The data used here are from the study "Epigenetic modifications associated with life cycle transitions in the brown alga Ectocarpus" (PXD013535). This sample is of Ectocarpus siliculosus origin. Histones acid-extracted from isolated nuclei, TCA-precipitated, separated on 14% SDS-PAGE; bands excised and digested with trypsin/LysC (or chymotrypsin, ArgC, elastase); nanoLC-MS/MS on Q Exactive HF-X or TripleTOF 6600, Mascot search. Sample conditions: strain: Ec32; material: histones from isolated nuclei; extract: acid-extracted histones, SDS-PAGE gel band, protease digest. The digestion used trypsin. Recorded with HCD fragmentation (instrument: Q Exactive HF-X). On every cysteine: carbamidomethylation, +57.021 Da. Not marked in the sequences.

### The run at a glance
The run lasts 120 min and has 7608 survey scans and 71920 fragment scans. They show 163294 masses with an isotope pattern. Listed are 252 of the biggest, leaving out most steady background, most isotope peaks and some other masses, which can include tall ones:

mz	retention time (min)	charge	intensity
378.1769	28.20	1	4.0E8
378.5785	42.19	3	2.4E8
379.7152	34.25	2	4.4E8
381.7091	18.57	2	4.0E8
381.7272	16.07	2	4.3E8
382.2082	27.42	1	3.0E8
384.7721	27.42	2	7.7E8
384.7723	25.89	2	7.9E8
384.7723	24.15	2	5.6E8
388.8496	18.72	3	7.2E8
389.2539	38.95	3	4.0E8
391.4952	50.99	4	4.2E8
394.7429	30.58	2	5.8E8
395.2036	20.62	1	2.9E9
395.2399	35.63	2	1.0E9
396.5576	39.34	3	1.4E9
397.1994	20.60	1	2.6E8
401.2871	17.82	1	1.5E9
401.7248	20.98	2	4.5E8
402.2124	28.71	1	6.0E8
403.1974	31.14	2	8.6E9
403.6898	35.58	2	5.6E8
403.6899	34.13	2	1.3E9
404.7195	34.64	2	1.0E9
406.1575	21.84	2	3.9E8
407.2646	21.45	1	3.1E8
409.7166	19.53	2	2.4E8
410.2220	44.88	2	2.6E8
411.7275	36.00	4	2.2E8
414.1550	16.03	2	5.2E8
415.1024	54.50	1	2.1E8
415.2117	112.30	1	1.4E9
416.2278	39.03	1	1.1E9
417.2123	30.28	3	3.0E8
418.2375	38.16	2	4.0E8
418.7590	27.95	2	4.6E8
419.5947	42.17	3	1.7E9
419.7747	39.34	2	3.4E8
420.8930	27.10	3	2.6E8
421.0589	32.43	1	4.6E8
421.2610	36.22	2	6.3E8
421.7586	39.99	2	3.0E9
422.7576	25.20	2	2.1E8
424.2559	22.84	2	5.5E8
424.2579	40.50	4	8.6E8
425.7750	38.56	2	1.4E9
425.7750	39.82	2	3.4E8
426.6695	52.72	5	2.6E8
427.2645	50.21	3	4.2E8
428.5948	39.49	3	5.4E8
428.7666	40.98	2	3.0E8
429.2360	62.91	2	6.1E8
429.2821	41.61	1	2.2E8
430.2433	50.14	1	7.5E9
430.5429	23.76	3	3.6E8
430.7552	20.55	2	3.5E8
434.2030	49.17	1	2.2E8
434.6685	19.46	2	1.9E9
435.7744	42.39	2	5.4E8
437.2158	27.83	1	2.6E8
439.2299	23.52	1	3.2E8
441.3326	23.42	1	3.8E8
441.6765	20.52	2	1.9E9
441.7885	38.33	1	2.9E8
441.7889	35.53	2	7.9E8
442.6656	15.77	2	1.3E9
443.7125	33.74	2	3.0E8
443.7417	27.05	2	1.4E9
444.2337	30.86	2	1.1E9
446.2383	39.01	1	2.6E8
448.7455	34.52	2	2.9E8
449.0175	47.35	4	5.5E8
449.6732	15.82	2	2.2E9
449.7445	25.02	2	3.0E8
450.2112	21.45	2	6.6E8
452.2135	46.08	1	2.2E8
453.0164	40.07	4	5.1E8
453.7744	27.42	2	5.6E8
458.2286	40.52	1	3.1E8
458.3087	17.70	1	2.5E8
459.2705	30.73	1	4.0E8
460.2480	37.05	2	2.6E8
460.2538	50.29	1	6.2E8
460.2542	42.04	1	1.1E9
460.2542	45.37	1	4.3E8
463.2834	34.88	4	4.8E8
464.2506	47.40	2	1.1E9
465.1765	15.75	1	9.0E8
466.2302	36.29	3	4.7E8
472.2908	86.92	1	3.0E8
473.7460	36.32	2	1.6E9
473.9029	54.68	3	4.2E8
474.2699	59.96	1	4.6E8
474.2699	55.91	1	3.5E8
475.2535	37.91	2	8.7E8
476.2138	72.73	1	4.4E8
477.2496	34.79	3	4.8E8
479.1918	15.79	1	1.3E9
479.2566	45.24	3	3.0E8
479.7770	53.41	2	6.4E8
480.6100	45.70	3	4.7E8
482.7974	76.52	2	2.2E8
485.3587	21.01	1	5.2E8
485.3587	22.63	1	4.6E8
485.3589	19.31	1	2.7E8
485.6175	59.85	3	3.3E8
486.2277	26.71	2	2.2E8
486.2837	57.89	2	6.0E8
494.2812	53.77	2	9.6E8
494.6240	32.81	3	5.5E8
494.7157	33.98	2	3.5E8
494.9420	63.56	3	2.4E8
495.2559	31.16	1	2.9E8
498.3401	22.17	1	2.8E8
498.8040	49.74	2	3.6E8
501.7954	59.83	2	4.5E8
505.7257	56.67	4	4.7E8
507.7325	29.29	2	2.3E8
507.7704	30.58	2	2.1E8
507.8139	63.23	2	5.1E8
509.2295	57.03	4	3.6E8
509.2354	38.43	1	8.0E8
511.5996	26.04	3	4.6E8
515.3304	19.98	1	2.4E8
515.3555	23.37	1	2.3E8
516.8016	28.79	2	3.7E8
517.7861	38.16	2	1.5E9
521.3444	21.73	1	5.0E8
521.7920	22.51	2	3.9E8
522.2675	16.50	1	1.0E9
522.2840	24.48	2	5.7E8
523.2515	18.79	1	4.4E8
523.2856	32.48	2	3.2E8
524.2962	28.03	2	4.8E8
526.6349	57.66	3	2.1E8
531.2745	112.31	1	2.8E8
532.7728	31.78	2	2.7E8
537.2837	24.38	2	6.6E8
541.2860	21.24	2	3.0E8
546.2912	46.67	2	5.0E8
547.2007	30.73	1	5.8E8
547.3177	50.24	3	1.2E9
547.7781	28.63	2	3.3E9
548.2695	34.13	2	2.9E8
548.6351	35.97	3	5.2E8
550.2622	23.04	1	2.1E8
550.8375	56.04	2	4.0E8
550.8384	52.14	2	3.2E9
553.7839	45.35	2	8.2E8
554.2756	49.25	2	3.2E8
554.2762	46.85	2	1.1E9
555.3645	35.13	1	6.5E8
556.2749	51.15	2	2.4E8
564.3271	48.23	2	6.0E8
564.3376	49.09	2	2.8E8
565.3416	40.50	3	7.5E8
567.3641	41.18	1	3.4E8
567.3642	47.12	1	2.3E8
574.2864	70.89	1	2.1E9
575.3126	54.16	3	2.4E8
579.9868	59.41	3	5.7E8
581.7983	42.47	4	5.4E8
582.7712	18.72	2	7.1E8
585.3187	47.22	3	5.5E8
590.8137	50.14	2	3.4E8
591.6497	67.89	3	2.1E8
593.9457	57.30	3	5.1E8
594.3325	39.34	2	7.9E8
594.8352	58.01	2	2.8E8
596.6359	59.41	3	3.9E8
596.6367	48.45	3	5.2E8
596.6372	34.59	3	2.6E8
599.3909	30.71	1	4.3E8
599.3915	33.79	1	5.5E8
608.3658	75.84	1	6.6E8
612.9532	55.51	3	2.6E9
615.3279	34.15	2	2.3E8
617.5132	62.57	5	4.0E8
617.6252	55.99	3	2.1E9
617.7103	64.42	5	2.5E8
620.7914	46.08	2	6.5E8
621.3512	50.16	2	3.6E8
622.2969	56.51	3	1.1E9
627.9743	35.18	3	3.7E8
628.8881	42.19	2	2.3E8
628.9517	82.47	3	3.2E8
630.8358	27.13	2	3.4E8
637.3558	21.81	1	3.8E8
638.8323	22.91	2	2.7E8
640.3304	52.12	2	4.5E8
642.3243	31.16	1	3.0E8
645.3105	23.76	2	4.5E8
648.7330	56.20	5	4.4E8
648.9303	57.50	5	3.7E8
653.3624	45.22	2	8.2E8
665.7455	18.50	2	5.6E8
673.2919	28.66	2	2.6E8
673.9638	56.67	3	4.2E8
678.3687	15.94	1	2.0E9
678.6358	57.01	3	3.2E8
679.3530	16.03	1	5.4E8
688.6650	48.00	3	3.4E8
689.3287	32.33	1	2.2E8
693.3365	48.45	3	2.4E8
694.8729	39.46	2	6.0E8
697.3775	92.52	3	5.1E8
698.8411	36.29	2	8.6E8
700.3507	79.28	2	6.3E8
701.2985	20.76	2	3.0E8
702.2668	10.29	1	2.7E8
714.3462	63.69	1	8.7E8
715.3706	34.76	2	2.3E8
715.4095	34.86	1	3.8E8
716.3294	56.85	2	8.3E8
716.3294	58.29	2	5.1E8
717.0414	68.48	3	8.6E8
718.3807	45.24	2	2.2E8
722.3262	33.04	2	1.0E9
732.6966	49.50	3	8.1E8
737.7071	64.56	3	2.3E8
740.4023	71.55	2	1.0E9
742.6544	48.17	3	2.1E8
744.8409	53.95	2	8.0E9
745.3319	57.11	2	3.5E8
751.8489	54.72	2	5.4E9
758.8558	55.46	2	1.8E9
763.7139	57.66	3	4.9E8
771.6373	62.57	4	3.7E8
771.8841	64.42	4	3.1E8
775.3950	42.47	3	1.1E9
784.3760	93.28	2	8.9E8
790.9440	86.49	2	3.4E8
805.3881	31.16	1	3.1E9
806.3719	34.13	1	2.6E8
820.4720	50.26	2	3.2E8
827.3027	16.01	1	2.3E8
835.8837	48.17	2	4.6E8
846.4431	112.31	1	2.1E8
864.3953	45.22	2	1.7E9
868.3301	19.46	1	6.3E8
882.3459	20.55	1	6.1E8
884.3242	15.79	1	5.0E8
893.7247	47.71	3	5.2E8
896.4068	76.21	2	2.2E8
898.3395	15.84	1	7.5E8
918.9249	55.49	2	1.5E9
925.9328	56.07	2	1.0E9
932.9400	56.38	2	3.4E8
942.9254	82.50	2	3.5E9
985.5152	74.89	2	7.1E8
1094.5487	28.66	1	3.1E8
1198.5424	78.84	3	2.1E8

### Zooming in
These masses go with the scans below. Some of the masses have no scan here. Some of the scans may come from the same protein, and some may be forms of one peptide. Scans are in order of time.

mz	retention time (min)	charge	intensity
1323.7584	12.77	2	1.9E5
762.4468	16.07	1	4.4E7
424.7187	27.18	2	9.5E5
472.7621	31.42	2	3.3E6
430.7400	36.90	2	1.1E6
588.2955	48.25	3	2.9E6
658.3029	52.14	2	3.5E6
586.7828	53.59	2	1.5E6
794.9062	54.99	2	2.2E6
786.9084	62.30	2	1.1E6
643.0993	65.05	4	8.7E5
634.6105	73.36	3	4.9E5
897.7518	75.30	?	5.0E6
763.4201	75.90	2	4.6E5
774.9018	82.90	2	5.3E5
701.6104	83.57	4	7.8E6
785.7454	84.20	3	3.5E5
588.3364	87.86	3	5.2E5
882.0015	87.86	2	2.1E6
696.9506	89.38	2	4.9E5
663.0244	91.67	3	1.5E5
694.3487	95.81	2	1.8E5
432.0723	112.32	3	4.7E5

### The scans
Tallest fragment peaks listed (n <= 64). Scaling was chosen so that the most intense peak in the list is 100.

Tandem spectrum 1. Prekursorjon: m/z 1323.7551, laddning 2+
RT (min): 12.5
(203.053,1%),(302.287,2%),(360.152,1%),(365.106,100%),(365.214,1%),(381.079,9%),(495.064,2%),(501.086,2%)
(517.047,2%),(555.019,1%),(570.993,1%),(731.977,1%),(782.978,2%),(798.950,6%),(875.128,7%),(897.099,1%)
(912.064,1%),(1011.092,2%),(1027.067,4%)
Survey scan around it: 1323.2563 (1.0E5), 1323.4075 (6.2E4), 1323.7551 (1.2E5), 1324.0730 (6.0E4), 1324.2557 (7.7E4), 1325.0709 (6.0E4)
First choice: unidentified

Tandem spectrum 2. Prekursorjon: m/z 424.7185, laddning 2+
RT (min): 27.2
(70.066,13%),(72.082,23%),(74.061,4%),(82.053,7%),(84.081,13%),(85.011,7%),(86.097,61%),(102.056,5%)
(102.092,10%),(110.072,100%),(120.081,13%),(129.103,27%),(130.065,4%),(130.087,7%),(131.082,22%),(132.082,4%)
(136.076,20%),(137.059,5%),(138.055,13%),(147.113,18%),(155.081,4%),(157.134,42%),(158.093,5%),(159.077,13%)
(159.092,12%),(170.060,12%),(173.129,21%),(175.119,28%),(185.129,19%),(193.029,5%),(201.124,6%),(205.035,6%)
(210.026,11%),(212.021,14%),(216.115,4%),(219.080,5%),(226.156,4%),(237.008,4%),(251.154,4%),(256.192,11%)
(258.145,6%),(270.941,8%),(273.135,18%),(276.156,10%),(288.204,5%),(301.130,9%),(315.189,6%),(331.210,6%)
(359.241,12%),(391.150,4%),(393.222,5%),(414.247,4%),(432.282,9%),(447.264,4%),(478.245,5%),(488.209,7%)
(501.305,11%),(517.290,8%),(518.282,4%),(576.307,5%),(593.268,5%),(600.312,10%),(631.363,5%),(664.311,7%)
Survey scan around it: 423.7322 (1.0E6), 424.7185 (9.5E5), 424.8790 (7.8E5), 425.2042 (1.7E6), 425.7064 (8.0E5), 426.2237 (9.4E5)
First choice: ALADVM(ox)GR (65%) or another sequence or form (35%)
From: Shikimate Kinase (SK, D8LTH1), if the peptide is right
Matched peaks:
* 72.082 = Imm-V
* 86.097 = Imm-L/I
* 157.134 = a2+
* 158.093 = y1-NH3+
* 175.119 = y1+
* 185.129 = b2+
* 414.247 = y4-CH4SO+
* 478.245 = y4+
* 593.268 = y5+
* 600.312 = y6-CH4SO+
* 664.311 = y6+

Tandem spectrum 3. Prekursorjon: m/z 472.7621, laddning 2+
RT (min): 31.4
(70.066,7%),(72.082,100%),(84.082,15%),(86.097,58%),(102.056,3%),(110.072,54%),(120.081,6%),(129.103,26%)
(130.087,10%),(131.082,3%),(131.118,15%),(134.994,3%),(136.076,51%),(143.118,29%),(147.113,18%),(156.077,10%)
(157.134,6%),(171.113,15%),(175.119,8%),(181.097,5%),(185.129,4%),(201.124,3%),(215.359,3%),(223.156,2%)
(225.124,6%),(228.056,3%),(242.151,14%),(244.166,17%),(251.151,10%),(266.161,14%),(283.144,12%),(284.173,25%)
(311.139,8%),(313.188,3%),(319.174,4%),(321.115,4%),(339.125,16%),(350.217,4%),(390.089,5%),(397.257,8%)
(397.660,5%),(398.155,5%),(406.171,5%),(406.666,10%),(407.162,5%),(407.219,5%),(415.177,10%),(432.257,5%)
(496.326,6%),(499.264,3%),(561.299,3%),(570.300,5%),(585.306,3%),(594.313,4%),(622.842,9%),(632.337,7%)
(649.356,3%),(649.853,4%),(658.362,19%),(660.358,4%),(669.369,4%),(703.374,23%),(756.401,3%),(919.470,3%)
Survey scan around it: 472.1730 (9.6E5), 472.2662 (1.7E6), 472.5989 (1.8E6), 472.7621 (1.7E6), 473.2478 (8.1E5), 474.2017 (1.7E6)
First choice: LQAAELGSR (99%)
From: Shikimate Kinase (SK, D8LTH1)
Matched peaks:
* 86.097 = Imm-L/I
* 102.056 = Imm-E
* 175.119 = y1+
* 225.124 = b2-NH3+
* 242.151 = b2+
* 313.188 = b3+
* 319.174 = y3+
* 407.219 = y8-H2O++
* 432.257 = y4+
* 561.299 = y5+
* 632.337 = y6+
* 703.374 = y7+

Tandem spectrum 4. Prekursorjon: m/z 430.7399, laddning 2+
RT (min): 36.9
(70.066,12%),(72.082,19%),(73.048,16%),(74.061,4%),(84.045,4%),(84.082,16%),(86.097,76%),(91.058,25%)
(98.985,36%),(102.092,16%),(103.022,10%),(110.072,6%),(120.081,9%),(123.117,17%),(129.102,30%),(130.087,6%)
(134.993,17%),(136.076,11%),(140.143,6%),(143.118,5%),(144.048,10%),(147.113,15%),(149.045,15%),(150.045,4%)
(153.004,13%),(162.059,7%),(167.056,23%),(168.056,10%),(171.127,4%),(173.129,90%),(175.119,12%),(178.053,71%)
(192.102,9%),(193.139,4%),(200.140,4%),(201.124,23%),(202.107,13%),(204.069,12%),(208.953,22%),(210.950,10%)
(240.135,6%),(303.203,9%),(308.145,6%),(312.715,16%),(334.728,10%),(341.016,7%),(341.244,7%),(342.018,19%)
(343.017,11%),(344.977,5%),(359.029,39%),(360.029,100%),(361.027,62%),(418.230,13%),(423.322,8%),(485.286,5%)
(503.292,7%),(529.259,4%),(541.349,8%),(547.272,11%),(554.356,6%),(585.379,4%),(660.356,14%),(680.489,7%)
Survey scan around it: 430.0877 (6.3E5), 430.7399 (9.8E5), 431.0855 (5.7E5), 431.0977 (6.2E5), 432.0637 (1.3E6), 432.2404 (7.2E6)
First choice: SLIEN(deam)GVK (85%) or another sequence or form (15%)
From: RNA cytidine acetyltransferase (Esi_0356_0023, D7FZ70)
Matched peaks:
* 72.082 = Imm-V
* 84.045 = Imm-E-H2O
* 84.082 = Imm-K-NH3
* 86.097 = Imm-L/I
* 129.102 = y1-H2O+
* 130.087 = y1-NH3+
* 147.113 = y1+
* 173.129 = a2+
* 201.124 = b2+
* 303.203 = y3+
* 418.230 = y4+
* 529.259 = y5-H2O+
* 547.272 = y5+
* 660.356 = y6+

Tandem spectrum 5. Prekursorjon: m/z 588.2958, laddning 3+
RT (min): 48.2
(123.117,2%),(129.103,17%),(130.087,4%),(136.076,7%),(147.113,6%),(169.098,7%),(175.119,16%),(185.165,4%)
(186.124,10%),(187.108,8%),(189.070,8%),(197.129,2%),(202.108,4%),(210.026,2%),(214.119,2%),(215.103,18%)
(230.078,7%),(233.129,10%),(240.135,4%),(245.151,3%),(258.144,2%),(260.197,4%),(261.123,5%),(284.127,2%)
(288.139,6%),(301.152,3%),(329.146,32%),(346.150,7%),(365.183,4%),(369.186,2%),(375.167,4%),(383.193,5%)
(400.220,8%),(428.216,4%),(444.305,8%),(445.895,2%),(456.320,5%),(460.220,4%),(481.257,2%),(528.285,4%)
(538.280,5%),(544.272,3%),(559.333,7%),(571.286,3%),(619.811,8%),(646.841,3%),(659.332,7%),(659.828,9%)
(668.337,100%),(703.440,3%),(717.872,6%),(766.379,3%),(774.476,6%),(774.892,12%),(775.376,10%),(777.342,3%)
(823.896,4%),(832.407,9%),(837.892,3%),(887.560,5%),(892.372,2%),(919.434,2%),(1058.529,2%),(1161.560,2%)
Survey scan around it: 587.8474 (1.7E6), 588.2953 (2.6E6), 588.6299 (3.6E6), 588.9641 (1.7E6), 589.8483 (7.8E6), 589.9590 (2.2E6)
First choice: VDNVPYNSSIDDLRR (99%)
From: Splicing factor, arginine/serine-rich 2 (SC-35), isoform CRA_a (Esi_0164_0021, D7FM62)
Matched peaks:
* 136.076 = Imm-Y
* 175.119 = y1+
* 186.124 = int NV-CO
* 187.108 = a2+
* 197.129 = int VP
* 214.119 = int NV
* 215.103 = b2+
* 230.078 = int DN
* 233.129 = int PY-CO
* 261.123 = int PY
* 301.152 = a3+
* 329.146 = b3+
* 375.167 = int PYN
* 400.220 = a4+
* 428.216 = b4+
* 444.305 = y3+
* 481.257 = y8++
* 538.280 = y9++
* 559.333 = y4+
* 619.811 = y10++
* 659.332 = y11-H2O++
* 659.828 = y11-NH3++
* 668.337 = y11++
* 717.872 = y12++
* 766.379 = y13-NH3++
* 774.892 = y13++
* 823.896 = y14-NH3++
* 832.407 = y14++
* 1058.529 = y9-NH3+

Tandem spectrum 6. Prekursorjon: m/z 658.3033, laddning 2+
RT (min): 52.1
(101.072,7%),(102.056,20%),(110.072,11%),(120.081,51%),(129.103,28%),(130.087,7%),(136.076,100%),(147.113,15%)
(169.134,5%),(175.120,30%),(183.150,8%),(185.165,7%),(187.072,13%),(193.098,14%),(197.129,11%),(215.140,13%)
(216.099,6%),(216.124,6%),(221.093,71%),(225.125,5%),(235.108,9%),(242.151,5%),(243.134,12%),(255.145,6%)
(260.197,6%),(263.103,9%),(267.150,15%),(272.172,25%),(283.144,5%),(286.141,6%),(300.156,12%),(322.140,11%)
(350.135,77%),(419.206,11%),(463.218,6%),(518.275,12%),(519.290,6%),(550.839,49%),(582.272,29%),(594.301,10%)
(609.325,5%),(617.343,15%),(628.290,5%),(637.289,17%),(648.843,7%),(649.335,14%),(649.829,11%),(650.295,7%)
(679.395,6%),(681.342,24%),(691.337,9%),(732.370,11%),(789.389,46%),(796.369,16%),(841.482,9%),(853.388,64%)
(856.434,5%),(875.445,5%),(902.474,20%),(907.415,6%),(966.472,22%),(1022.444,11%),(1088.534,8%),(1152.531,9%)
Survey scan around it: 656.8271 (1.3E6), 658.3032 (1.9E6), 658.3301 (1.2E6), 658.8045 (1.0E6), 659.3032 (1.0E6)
First choice: YGELGDVYM(ox)PR (99%)
From: Splicing factor, arginine/serine-rich 2 (SC-35), isoform CRA_a (Esi_0164_0021, D7FM62)
Matched peaks:
* 102.056 = Imm-E
* 136.076 = Imm-Y
* 175.120 = y1+
* 187.072 = int GE
* 193.098 = a2+
* 215.140 = int EL-CO
* 221.093 = b2+
* 225.125 = int EL-H2O
* 243.134 = int EL
* 255.145 = y2-NH3+
* 272.172 = y2+
* 286.141 = int LGD
* 300.156 = int GEL
* 322.140 = a3+
* 350.135 = b3+
* 419.206 = y3+
* 463.218 = b4+
* 518.275 = y4-CH4SO+
* 582.272 = y4+
* 617.343 = y5-CH4SO+
* 681.342 = y5+
* 732.370 = y6-CH4SO+
* 789.389 = y7-CH4SO+
* 796.369 = y6+
* 853.388 = y7+
* 902.474 = y8-CH4SO+
* 966.472 = y8+
* 1088.534 = y10-CH4SO+
* 1152.531 = y10+

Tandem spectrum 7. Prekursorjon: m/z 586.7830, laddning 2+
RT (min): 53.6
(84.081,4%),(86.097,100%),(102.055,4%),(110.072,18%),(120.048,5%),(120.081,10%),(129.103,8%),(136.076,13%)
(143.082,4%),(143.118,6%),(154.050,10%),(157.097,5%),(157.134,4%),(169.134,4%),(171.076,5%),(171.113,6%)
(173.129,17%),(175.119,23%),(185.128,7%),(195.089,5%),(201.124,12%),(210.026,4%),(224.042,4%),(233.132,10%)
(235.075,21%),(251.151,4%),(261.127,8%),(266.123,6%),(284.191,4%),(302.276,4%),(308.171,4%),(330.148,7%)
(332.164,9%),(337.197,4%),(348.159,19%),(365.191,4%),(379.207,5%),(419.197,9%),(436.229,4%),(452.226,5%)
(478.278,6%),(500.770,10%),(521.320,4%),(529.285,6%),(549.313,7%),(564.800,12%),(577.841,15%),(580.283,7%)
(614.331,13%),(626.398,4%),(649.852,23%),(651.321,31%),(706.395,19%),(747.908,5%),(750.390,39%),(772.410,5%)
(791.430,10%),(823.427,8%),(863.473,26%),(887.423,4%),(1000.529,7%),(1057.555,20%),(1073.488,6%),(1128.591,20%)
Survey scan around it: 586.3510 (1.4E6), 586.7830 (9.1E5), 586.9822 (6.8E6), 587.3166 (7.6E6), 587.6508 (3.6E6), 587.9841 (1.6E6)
First choice: VGEDTTFTFR (90%)
From: Transmembrane emp24 domain-containing protein 10 (Esi_0120_0045, D7FIG8)
Matched peaks:
* 102.055 = Imm-E
* 120.081 = Imm-F
* 129.103 = a2+
* 157.097 = b2+
* 175.119 = y1+
* 887.423 = y7+
* 1073.488 = y9+

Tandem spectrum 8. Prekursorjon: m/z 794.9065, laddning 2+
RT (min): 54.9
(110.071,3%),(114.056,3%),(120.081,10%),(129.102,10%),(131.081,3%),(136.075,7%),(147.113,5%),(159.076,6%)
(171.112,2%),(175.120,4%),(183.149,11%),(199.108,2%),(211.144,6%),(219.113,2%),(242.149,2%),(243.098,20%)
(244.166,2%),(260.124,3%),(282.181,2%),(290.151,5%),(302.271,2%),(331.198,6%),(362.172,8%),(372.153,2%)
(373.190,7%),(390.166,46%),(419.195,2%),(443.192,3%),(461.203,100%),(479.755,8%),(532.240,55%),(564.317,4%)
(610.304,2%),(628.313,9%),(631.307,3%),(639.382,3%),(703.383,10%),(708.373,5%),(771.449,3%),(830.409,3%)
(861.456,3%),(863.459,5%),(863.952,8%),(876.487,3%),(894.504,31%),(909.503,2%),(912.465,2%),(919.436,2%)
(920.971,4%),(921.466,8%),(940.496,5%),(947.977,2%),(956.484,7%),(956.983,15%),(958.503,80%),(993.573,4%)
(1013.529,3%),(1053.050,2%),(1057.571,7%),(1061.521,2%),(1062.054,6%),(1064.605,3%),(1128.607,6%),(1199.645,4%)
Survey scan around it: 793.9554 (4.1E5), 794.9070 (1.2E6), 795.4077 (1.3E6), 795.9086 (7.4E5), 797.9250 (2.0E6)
First choice: (ac)-AEFAAVPGTPM(ox)KPSK (99%)
From: RRM domain-containing protein (Esi_0086_0042, D7G7Z1)
Matched peaks:
* 114.056 = b1+
* 120.081 = Imm-F
* 129.102 = y1-H2O+
* 131.081 = int GT-CO
* 147.113 = y1+
* 159.076 = int GT
* 171.112 = int AV
* 199.108 = int TP
* 219.113 = int FA
* 242.149 = int AAV
* 243.098 = b2+
* 290.151 = int FAA
* 331.198 = y3+
* 362.172 = a3+
* 372.153 = b3-H2O+
* 373.190 = int PM(ox)K
* 390.166 = b3+
* 419.195 = int EFAA
* 443.192 = b4-H2O+
* 461.203 = b4+
* 479.755 = y9++
* 532.240 = b5+
* 628.313 = int PGTPM(ox)K
* 631.307 = b6+
* 639.382 = y6-CH4SO+
* 703.383 = y6+
* 861.456 = y8+
* 894.504 = y9-CH4SO+
* 940.496 = y9-H2O+
* 958.503 = y9+
* 993.573 = y10-CH4SO+
* 1057.571 = y10+
* 1064.605 = y11-CH4SO+
* 1128.607 = y11+
* 1199.645 = y12+

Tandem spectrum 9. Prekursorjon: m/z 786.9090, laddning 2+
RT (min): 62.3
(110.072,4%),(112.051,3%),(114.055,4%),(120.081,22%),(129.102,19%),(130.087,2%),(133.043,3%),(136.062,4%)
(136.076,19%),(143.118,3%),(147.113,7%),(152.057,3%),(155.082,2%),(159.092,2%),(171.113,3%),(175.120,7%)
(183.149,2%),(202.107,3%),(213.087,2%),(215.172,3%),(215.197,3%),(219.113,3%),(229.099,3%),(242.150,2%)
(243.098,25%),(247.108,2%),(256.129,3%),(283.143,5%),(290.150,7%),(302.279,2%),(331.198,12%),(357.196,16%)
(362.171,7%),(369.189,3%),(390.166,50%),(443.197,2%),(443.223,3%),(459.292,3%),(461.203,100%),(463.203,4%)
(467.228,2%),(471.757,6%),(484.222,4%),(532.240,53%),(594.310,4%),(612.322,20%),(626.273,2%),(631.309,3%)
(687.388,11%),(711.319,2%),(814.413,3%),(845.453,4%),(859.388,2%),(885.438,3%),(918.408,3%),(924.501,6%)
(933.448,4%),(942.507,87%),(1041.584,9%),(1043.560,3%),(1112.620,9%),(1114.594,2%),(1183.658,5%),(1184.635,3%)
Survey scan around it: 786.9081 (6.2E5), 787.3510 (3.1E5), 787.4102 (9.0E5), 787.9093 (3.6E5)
Relative to scan 8, this peptide measures about 16.00 Da lighter. Recurring here: that scan's b1+, b2+, b3+, b4+, b5+, b6+, y1+ and y3+. Shifted by that mass, divided by the ion's charge: that scan's y6+ to 687.388, y8+ to 845.453, y9+ to 942.507, y9++ to 471.757, y10+ to 1041.584.
First choice: (ac)-AEFAAVPGTPMKPSK (99%)
From: RRM domain-containing protein (Esi_0086_0042, D7G7Z1)
Matched peaks:
* 114.055 = b1+
* 120.081 = Imm-F
* 129.102 = y1-H2O+
* 130.087 = y1-NH3+
* 143.118 = int AV-CO
* 147.113 = y1+
* 155.082 = int PG
* 171.113 = int AV
* 219.113 = int FA
* 229.099 = int PM
* 242.150 = int AAV
* 243.098 = b2+
* 256.129 = int PGT
* 290.150 = int FAA
* 331.198 = y3+
* 357.196 = int PMK
* 362.171 = a3+
* 390.166 = b3+
* 443.197 = b4-H2O+
* 459.292 = y4+
* 461.203 = b4+
* 471.757 = y9++
* 484.222 = int PGTPM
* 532.240 = b5+
* 612.322 = int PGTPMK
* 631.309 = b6+
* 687.388 = y6+
* 845.453 = y8+
* 924.501 = y9-H2O+
* 942.507 = y9+
* 1041.584 = y10+
* 1112.620 = y11+
* 1183.658 = y12+

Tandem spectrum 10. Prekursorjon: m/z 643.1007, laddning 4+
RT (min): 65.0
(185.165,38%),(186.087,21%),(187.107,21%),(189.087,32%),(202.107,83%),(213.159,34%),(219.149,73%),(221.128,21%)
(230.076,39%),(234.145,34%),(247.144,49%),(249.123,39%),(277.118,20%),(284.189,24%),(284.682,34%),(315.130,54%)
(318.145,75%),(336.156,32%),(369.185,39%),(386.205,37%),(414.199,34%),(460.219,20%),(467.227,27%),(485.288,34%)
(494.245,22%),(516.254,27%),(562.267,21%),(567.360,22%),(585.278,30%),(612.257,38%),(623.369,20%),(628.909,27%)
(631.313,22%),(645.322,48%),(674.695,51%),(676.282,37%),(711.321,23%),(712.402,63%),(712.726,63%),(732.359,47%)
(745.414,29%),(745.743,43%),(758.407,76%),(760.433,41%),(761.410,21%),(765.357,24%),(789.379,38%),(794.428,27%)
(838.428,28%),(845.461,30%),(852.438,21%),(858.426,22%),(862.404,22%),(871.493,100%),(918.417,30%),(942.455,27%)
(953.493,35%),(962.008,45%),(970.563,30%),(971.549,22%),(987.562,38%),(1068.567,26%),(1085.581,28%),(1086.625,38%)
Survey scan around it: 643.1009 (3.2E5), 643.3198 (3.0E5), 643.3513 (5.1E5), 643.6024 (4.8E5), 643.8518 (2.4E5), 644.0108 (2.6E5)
First choice: STFVLVGDHGKDQVVNLHYILSK (90%)
From: RNA cytidine acetyltransferase (Esi_0356_0023, D7FZ70)
Matched peaks:
* 189.087 = b2+
* 234.145 = y2+
* 318.145 = b3-H2O+
* 336.156 = b3+
* 485.288 = y8-H2O++
* 623.369 = y5+
* 674.695 = y18+++
* 712.402 = y19+++
* 745.414 = y20+++
* 745.743 = y20+++ isotope
* 760.433 = y6+
* 794.428 = y21+++
* 953.493 = y17-NH3++
* 962.008 = y17++
* 987.562 = y8+
* 1086.625 = y9+
Looks chimeric with: AGADVILTYYAK, charge 2, m/z 642.85; its peaks: b4+ 315.130, b5+ 414.199, y5+ 645.322, y6+ 758.407, y7+ 871.493, y8+ 970.563, y9+ 1085.581

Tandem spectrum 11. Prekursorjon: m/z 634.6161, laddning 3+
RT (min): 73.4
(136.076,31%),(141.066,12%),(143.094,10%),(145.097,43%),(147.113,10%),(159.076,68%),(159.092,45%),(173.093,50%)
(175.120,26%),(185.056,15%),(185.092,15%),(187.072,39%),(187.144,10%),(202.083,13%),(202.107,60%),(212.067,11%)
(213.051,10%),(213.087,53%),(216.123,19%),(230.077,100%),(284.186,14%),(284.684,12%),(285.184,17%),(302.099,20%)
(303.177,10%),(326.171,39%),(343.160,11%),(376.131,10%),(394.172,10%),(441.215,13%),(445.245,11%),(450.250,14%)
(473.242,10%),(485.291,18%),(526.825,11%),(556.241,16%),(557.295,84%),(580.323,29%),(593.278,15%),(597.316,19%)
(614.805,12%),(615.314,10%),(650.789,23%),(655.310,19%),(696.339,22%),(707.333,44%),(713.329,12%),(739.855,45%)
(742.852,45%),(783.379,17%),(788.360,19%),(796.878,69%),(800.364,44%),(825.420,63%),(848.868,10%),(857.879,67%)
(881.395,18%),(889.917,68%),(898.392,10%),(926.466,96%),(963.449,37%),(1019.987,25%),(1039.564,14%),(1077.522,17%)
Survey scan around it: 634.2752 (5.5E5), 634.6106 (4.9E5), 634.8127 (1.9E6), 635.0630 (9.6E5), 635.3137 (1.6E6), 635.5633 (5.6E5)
First choice: DADDAIDRMDGEFFAGR picked at isotope +1 (90%)
From: Splicing factor, arginine/serine-rich 2 (SC-35), isoform CRA_a (Esi_0164_0021, D7FM62)
Matched peaks:
* 159.076 = a2+
* 175.120 = y1+
* 187.072 = b2+
* 302.099 = b3+
* 303.177 = y3+
* 450.250 = y4+
* 593.278 = y10++
* 597.316 = y5+
* 650.789 = y11++
* 707.333 = y12++
* 742.852 = y13++
* 783.379 = y7+
* 800.364 = y14++
* 848.868 = y15-H2O++
* 857.879 = y15++

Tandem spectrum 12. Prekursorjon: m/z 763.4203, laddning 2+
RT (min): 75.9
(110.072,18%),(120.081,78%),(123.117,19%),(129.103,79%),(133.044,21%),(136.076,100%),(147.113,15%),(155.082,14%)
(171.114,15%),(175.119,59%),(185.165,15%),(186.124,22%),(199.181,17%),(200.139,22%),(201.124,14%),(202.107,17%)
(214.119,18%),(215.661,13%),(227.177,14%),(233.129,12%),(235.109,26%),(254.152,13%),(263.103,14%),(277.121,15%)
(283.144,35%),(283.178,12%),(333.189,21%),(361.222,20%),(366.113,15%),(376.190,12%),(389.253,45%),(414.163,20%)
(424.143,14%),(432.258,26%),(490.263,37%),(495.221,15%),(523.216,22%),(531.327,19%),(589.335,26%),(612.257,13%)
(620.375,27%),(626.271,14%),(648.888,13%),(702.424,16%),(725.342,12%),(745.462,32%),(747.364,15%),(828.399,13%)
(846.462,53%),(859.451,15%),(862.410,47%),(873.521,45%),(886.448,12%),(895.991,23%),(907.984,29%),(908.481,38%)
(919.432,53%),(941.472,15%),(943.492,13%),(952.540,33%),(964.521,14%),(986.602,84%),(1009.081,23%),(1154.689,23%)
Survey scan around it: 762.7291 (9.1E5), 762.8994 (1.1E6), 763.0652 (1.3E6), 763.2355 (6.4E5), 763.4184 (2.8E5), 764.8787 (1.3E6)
First choice: DNGPGVLQTLVVTGR (99%)
From: Mitochondrial import receptor, Tom22 homolog (Tom22, D7FT79)
Matched peaks:
* 175.119 = y1+
* 254.152 = int PGV
* 333.189 = y3+
* 432.258 = y4+
* 523.216 = b6-NH3+
* 531.327 = y5+
* 620.375 = y12++
* 648.888 = y13++
* 745.462 = y7+
* 873.521 = y8+
* 986.602 = y9+

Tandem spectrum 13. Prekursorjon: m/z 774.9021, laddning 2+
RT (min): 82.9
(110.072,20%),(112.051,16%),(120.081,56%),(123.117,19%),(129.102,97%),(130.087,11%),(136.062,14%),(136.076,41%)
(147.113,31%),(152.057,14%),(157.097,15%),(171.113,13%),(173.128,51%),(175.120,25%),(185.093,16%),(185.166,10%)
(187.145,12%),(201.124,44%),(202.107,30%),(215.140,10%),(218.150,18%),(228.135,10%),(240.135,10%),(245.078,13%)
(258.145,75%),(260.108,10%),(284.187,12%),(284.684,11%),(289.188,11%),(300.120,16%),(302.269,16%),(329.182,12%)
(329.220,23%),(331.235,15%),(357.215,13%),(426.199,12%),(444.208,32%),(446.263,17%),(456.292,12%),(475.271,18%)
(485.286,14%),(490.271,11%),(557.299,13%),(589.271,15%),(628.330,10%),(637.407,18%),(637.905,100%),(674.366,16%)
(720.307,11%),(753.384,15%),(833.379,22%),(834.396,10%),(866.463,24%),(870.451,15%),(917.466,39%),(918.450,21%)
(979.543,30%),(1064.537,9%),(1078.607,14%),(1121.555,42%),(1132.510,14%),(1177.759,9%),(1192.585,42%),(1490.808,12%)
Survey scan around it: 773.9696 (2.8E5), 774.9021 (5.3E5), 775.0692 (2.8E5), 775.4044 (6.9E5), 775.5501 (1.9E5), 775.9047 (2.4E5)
First choice: SLGVAGFGWAQWAAK (99%)
From: Mitochondrial import receptor, Tom22 homolog (Tom22, D7FT79)
Matched peaks:
* 120.081 = Imm-F
* 129.102 = y1-H2O+
* 130.087 = y1-NH3+
* 147.113 = y1+
* 173.128 = a2+
* 201.124 = b2+
* 218.150 = y2+
* 228.135 = int GVA
* 240.135 = b3-H2O+
* 258.145 = b3+
* 289.188 = y3+
* 329.220 = a4+
* 357.215 = b4+
* 475.271 = y4+
* 674.366 = y6+
* 917.466 = y8+
* 1064.537 = y9+
* 1121.555 = y10+
* 1192.585 = y11+

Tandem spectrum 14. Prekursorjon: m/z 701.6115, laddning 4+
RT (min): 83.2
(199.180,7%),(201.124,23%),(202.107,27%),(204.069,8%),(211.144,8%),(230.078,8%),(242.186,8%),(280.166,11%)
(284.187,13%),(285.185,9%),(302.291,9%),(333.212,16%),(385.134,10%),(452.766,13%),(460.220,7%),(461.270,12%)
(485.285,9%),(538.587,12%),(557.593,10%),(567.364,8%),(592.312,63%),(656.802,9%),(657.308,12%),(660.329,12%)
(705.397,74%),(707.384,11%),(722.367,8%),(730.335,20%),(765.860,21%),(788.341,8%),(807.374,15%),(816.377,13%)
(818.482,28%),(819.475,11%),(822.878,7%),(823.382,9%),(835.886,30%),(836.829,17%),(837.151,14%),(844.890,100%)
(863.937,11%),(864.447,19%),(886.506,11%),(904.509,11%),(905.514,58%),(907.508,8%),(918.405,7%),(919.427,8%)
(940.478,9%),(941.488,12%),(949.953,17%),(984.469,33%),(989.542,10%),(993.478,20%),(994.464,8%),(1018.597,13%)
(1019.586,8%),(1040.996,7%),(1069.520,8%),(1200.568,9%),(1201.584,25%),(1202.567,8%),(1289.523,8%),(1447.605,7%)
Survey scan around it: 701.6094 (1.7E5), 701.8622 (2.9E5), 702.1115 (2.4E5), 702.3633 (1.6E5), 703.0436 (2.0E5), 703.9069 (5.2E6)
First choice: no reliable match

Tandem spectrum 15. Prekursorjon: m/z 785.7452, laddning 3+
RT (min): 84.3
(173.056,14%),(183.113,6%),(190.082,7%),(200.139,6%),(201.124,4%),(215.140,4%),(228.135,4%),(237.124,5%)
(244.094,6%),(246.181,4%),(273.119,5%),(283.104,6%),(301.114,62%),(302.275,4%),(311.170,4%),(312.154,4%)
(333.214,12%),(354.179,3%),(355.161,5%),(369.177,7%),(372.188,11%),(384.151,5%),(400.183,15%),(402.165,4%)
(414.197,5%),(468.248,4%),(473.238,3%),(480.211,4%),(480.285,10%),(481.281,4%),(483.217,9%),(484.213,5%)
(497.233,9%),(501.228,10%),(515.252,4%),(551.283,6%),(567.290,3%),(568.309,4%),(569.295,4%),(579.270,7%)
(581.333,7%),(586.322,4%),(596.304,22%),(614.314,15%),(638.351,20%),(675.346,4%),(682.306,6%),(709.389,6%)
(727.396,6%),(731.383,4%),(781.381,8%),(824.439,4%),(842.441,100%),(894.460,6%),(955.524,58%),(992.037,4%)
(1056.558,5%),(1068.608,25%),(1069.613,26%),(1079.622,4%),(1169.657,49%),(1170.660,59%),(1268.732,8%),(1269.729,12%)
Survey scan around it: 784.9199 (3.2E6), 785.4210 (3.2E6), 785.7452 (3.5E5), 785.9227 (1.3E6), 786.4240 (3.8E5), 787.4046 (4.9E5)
First choice: DKEYIVRDTEVLIVDTFSGR (90%)
From: Protein translocase subunit SecA (SecA, D8LR85)
Matched peaks:
* 355.161 = b3-H2O+
* 567.290 = y5+
* 682.306 = y6+
* 731.383 = b12++
* 781.381 = y7+
* 894.460 = y8+
* 992.037 = y17++
* 1056.558 = y18++
Looks chimeric with: GDQVTLIGFGTFSVK, charge 2, m/z 784.92; its peaks: b2+ 173.056, y2+ 246.181, b3+ 301.114, y3+ 333.214, b4+ 400.183, y4+ 480.285, b5+ 501.228, y5+ 581.333, b6+ 614.314, y6+ 638.351, b7+ 727.396, y8+ 842.441, y9+ 955.524, y10+ 1068.608, y11+ 1169.657, y12+ 1268.732

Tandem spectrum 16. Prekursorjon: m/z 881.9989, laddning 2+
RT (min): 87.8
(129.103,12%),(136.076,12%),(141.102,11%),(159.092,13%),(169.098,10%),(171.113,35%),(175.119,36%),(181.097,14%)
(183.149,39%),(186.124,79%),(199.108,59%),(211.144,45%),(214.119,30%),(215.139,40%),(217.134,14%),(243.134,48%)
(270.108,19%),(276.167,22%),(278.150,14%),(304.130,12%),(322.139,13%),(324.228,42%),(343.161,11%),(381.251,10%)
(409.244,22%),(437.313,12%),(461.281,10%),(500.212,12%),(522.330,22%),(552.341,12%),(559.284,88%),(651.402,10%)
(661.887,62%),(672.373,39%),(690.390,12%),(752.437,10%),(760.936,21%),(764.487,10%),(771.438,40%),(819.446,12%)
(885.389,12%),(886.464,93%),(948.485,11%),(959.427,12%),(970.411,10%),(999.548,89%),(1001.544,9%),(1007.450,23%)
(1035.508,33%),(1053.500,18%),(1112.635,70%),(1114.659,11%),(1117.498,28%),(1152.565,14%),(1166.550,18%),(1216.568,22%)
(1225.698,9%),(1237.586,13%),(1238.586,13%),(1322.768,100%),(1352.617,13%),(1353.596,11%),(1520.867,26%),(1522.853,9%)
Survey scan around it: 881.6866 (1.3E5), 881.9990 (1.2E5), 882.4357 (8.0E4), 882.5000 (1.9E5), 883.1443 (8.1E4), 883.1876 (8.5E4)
First choice: IEPTPILIDVLPGETR (99%)
From: Transmembrane emp24 domain-containing protein 10 (Esi_0120_0045, D7FIG8)
Matched peaks:
* 171.113 = int PT-CO
* 175.119 = y1+
* 181.097 = int PT-H2O
* 183.149 = int PI-CO
* 199.108 = int PT
* 211.144 = int PI
* 215.139 = a2+
* 243.134 = b2+
* 276.167 = y2+
* 324.228 = int PIL
* 409.244 = int PTPI
* 437.313 = int PILI
* 522.330 = int PTPIL
* 552.341 = int PILID
* 559.284 = y5+
* 661.887 = y12++
* 672.373 = y6+
* 760.936 = y14++
* 771.438 = y7+
* 886.464 = y8+
* 999.548 = y9+
* 1112.635 = y10+
* 1322.768 = y12+
* 1520.867 = y14+

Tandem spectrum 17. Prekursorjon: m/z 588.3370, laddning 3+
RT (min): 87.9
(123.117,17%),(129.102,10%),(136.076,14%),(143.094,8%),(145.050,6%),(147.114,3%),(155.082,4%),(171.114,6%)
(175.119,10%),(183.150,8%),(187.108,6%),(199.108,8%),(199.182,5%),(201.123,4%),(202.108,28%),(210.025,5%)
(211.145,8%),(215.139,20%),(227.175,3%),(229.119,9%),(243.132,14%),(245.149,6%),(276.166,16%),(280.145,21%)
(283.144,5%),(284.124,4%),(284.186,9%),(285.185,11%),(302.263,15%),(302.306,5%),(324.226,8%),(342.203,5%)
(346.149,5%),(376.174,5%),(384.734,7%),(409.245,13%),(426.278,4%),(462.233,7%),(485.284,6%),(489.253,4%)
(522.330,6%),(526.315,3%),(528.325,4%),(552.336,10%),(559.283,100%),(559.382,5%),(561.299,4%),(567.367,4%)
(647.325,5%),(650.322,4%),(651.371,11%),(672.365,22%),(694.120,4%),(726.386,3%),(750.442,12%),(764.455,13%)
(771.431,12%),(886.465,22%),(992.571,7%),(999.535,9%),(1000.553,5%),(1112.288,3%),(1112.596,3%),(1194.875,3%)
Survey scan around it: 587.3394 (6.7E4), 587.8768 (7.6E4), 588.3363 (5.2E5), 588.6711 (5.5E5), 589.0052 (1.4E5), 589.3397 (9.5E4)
The same neutral mass as scan 16, in a different charge state and at about the same time. Shared peaks include scan 16's b2+, y1+, y2+, y5+, y6+, y7+, y8+ and y9+.
First choice: IEPTPILIDVLPGETR (99%)
From: Transmembrane emp24 domain-containing protein 10 (Esi_0120_0045, D7FIG8)
Matched peaks:
* 155.082 = int PG
* 171.114 = int PT-CO
* 175.119 = y1+
* 183.150 = int PI-CO
* 199.108 = int PT
* 199.182 = int IL-CO
* 201.123 = int ID-CO
* 211.145 = int PI
* 215.139 = a2+
* 227.175 = int IL
* 229.119 = int ID
* 243.132 = b2+
* 276.166 = y2+
* 280.145 = y5++
* 284.124 = int PGE
* 324.226 = int PIL
* 342.203 = int LID
* 409.245 = int PTPI
* 462.233 = y4+
* 522.330 = int PTPIL
* 552.336 = int PILID
* 559.283 = y5+
* 651.371 = b6+
* 672.365 = y6+
* 764.455 = b7+
* 771.431 = y7+
* 886.465 = y8+
* 992.571 = b9+
* 999.535 = y9+

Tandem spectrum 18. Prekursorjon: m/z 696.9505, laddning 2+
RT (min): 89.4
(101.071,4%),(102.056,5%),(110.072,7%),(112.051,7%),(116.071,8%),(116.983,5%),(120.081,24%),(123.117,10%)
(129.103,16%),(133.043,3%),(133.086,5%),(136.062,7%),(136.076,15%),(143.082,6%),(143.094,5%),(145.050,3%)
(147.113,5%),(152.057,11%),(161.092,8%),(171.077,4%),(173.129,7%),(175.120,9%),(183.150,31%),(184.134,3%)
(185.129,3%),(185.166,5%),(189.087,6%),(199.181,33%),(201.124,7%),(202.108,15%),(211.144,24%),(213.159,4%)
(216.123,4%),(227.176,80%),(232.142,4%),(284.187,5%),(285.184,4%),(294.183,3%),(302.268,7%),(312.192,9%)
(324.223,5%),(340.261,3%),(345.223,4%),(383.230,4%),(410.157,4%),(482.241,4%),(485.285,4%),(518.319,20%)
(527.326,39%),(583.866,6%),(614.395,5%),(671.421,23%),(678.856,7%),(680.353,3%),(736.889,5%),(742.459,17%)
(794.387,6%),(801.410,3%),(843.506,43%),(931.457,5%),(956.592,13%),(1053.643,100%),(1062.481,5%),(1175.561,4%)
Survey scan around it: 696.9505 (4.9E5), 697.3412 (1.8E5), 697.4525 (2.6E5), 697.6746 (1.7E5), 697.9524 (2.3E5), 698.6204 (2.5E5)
First choice: LLIPLTAGGLVIGR (99%)
From: K Homology domain-containing protein (Esi_0182_0027, D8LGY3)
Matched peaks:
* 175.120 = y1+
* 183.150 = int IP-CO
* 185.166 = int LV-CO
* 199.181 = a2+
* 211.144 = int IP
* 213.159 = int LV
* 227.176 = b2+
* 232.142 = y2+
* 294.183 = int PLT-H2O
* 312.192 = int PLT
* 340.261 = b3+
* 345.223 = y3+
* 383.230 = int PLTA
* 518.319 = y11-H2O++
* 527.326 = y11++
* 583.866 = y12++
* 614.395 = y6+
* 671.421 = y7+
* 742.459 = y8+
* 843.506 = y9+
* 956.592 = y10+
* 1053.643 = y11+

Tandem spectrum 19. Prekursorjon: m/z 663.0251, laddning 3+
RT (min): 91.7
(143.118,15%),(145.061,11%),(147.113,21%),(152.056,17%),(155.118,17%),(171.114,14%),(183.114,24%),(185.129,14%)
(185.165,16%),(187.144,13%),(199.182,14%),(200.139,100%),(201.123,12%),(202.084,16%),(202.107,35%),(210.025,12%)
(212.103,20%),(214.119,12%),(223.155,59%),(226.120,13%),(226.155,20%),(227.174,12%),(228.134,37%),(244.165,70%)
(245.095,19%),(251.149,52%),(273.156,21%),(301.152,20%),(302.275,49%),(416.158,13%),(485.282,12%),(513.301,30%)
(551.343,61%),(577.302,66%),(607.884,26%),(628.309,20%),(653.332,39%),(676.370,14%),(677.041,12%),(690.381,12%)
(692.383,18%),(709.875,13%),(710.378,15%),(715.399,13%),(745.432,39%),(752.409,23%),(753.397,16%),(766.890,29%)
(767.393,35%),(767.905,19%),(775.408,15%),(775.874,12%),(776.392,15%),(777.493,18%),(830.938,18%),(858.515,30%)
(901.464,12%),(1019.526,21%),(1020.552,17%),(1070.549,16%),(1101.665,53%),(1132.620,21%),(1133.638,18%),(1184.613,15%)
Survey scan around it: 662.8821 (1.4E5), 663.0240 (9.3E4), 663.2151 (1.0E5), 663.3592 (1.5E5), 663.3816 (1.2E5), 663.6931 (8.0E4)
First choice: NLVDYHLITDLLPM(ox)VSK (80%) or another sequence or form (20%)
From: RNA cytidine acetyltransferase (Esi_0356_0023, D7FZ70), if the peptide is right
Matched peaks:
* 147.113 = y1+
* 200.139 = a2+
* 228.134 = b2+
* 416.158 = int DYH
* 513.301 = y5-CH4SO+
* 577.302 = y5+
* 690.381 = y6+
* 830.938 = y14++
* 901.464 = y8-NH3+
* 1019.526 = y9+
* 1132.620 = y10+
* 1184.613 = b10+

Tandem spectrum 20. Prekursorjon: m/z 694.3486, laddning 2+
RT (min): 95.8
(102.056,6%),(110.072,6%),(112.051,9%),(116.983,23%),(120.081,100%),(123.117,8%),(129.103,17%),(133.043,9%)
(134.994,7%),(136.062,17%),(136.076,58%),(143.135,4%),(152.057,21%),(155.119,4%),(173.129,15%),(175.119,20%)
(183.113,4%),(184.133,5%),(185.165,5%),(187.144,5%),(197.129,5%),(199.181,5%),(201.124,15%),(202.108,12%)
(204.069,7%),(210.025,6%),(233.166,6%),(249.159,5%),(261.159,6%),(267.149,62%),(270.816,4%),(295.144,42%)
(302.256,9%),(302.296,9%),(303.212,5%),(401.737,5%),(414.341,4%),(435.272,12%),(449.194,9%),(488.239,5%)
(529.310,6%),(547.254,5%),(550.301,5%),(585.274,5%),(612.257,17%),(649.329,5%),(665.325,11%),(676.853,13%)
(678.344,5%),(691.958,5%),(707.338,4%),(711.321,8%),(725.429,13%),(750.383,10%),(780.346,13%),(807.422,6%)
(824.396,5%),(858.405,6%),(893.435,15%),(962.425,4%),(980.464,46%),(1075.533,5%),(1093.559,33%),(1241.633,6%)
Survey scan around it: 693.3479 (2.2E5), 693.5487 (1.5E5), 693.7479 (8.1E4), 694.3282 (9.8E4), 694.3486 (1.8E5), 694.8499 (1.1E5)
First choice: FFLSLDDDIFR (99%)
From: Protein translocase subunit SecA (SecA, D8LR85)
Matched peaks:
* 120.081 = Imm-F
* 173.129 = int LS-CO
* 175.119 = y1+
* 183.113 = int LS-H2O
* 201.124 = int LS
* 233.166 = int FL-CO
* 261.159 = int FL
* 267.149 = a2+
* 295.144 = b2+
* 435.272 = y3+
* 550.301 = y4+
* 665.325 = y5+
* 780.346 = y6+
* 893.435 = y7+
* 980.464 = y8+
* 1075.533 = y9-H2O+
* 1093.559 = y9+

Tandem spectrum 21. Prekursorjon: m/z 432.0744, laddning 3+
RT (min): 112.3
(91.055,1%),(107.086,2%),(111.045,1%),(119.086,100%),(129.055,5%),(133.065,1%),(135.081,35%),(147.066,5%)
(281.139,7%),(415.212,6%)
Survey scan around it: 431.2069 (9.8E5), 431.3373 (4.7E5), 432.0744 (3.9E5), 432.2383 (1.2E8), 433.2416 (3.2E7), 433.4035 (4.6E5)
First choice: unidentified

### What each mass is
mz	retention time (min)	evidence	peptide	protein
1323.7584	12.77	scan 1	unknown	-
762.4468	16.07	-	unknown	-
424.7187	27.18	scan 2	ALADVM(ox)GR (uncertain)	Shikimate Kinase (D8LTH1), if the peptide is right
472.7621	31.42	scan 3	LQAAELGSR	Shikimate Kinase (D8LTH1)
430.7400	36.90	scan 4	SLIEN(deam)GVK	RNA cytidine acetyltransferase (D7FZ70)
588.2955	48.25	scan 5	VDNVPYNSSIDDLRR	Splicing factor, arginine/serine-rich 2 (SC-35), isoform CRA_a (D7FM62)
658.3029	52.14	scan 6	YGELGDVYM(ox)PR	Splicing factor, arginine/serine-rich 2 (SC-35), isoform CRA_a (D7FM62)
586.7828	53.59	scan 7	VGEDTTFTFR	Transmembrane emp24 domain-containing protein 10 (D7FIG8)
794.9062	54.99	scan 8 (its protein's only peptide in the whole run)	(ac)-AEFAAVPGTPM(ox)KPSK	RRM domain-containing protein (D7G7Z1) (rests on one peptide)
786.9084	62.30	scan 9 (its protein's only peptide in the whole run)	(ac)-AEFAAVPGTPMKPSK	RRM domain-containing protein (D7G7Z1) (rests on one peptide)
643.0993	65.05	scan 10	STFVLVGDHGKDQVVNLHYILSK	RNA cytidine acetyltransferase (D7FZ70)
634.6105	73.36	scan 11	DADDAIDRMDGEFFAGR picked at isotope +1	Splicing factor, arginine/serine-rich 2 (SC-35), isoform CRA_a (D7FM62)
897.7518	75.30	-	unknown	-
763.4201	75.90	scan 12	DNGPGVLQTLVVTGR	Tom22
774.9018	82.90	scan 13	SLGVAGFGWAQWAAK	Tom22
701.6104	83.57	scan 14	unknown	-
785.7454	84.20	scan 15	DKEYIVRDTEVLIVDTFSGR	SecA
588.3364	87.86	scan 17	IEPTPILIDVLPGETR	Transmembrane emp24 domain-containing protein 10 (D7FIG8)
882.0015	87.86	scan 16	IEPTPILIDVLPGETR	Transmembrane emp24 domain-containing protein 10 (D7FIG8)
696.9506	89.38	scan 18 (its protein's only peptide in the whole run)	LLIPLTAGGLVIGR	K Homology domain-containing protein (D8LGY3) (rests on one peptide)
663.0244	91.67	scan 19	NLVDYHLITDLLPM(ox)VSK (uncertain)	RNA cytidine acetyltransferase (D7FZ70), if the peptide is right
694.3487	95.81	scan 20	FFLSLDDDIFR	SecA
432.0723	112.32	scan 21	unknown	-

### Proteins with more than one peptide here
- Scans 4 and 10: 2 peptides of RNA cytidine acetyltransferase (Esi_0356_0023, D7FZ70). These scans cover residues 12-19 and 24-46 of its 1053 residues. Scan 19 may belong here too.
- Scans 5, 6 and 11: 3 peptides of Splicing factor, arginine/serine-rich 2 (SC-35), isoform CRA_a (Esi_0164_0021, D7FM62). These scans cover residues 31-45, 50-60 and 80-96 of its 289 residues.
- Scans 7, 16 and 17: 2 peptides of Transmembrane emp24 domain-containing protein 10 (Esi_0120_0045, D7FIG8). These scans cover residues 19-34 and 42-51 of its 208 residues.
- Scans 12 and 13: 2 peptides of Mitochondrial import receptor, Tom22 homolog (Tom22, D7FT79). These scans cover residues 13-42 of its 112 residues.
- Scans 15 and 20: 2 peptides of Protein translocase subunit SecA (SecA, D8LR85). These scans cover residues 336-355 and 674-684 of its 936 residues.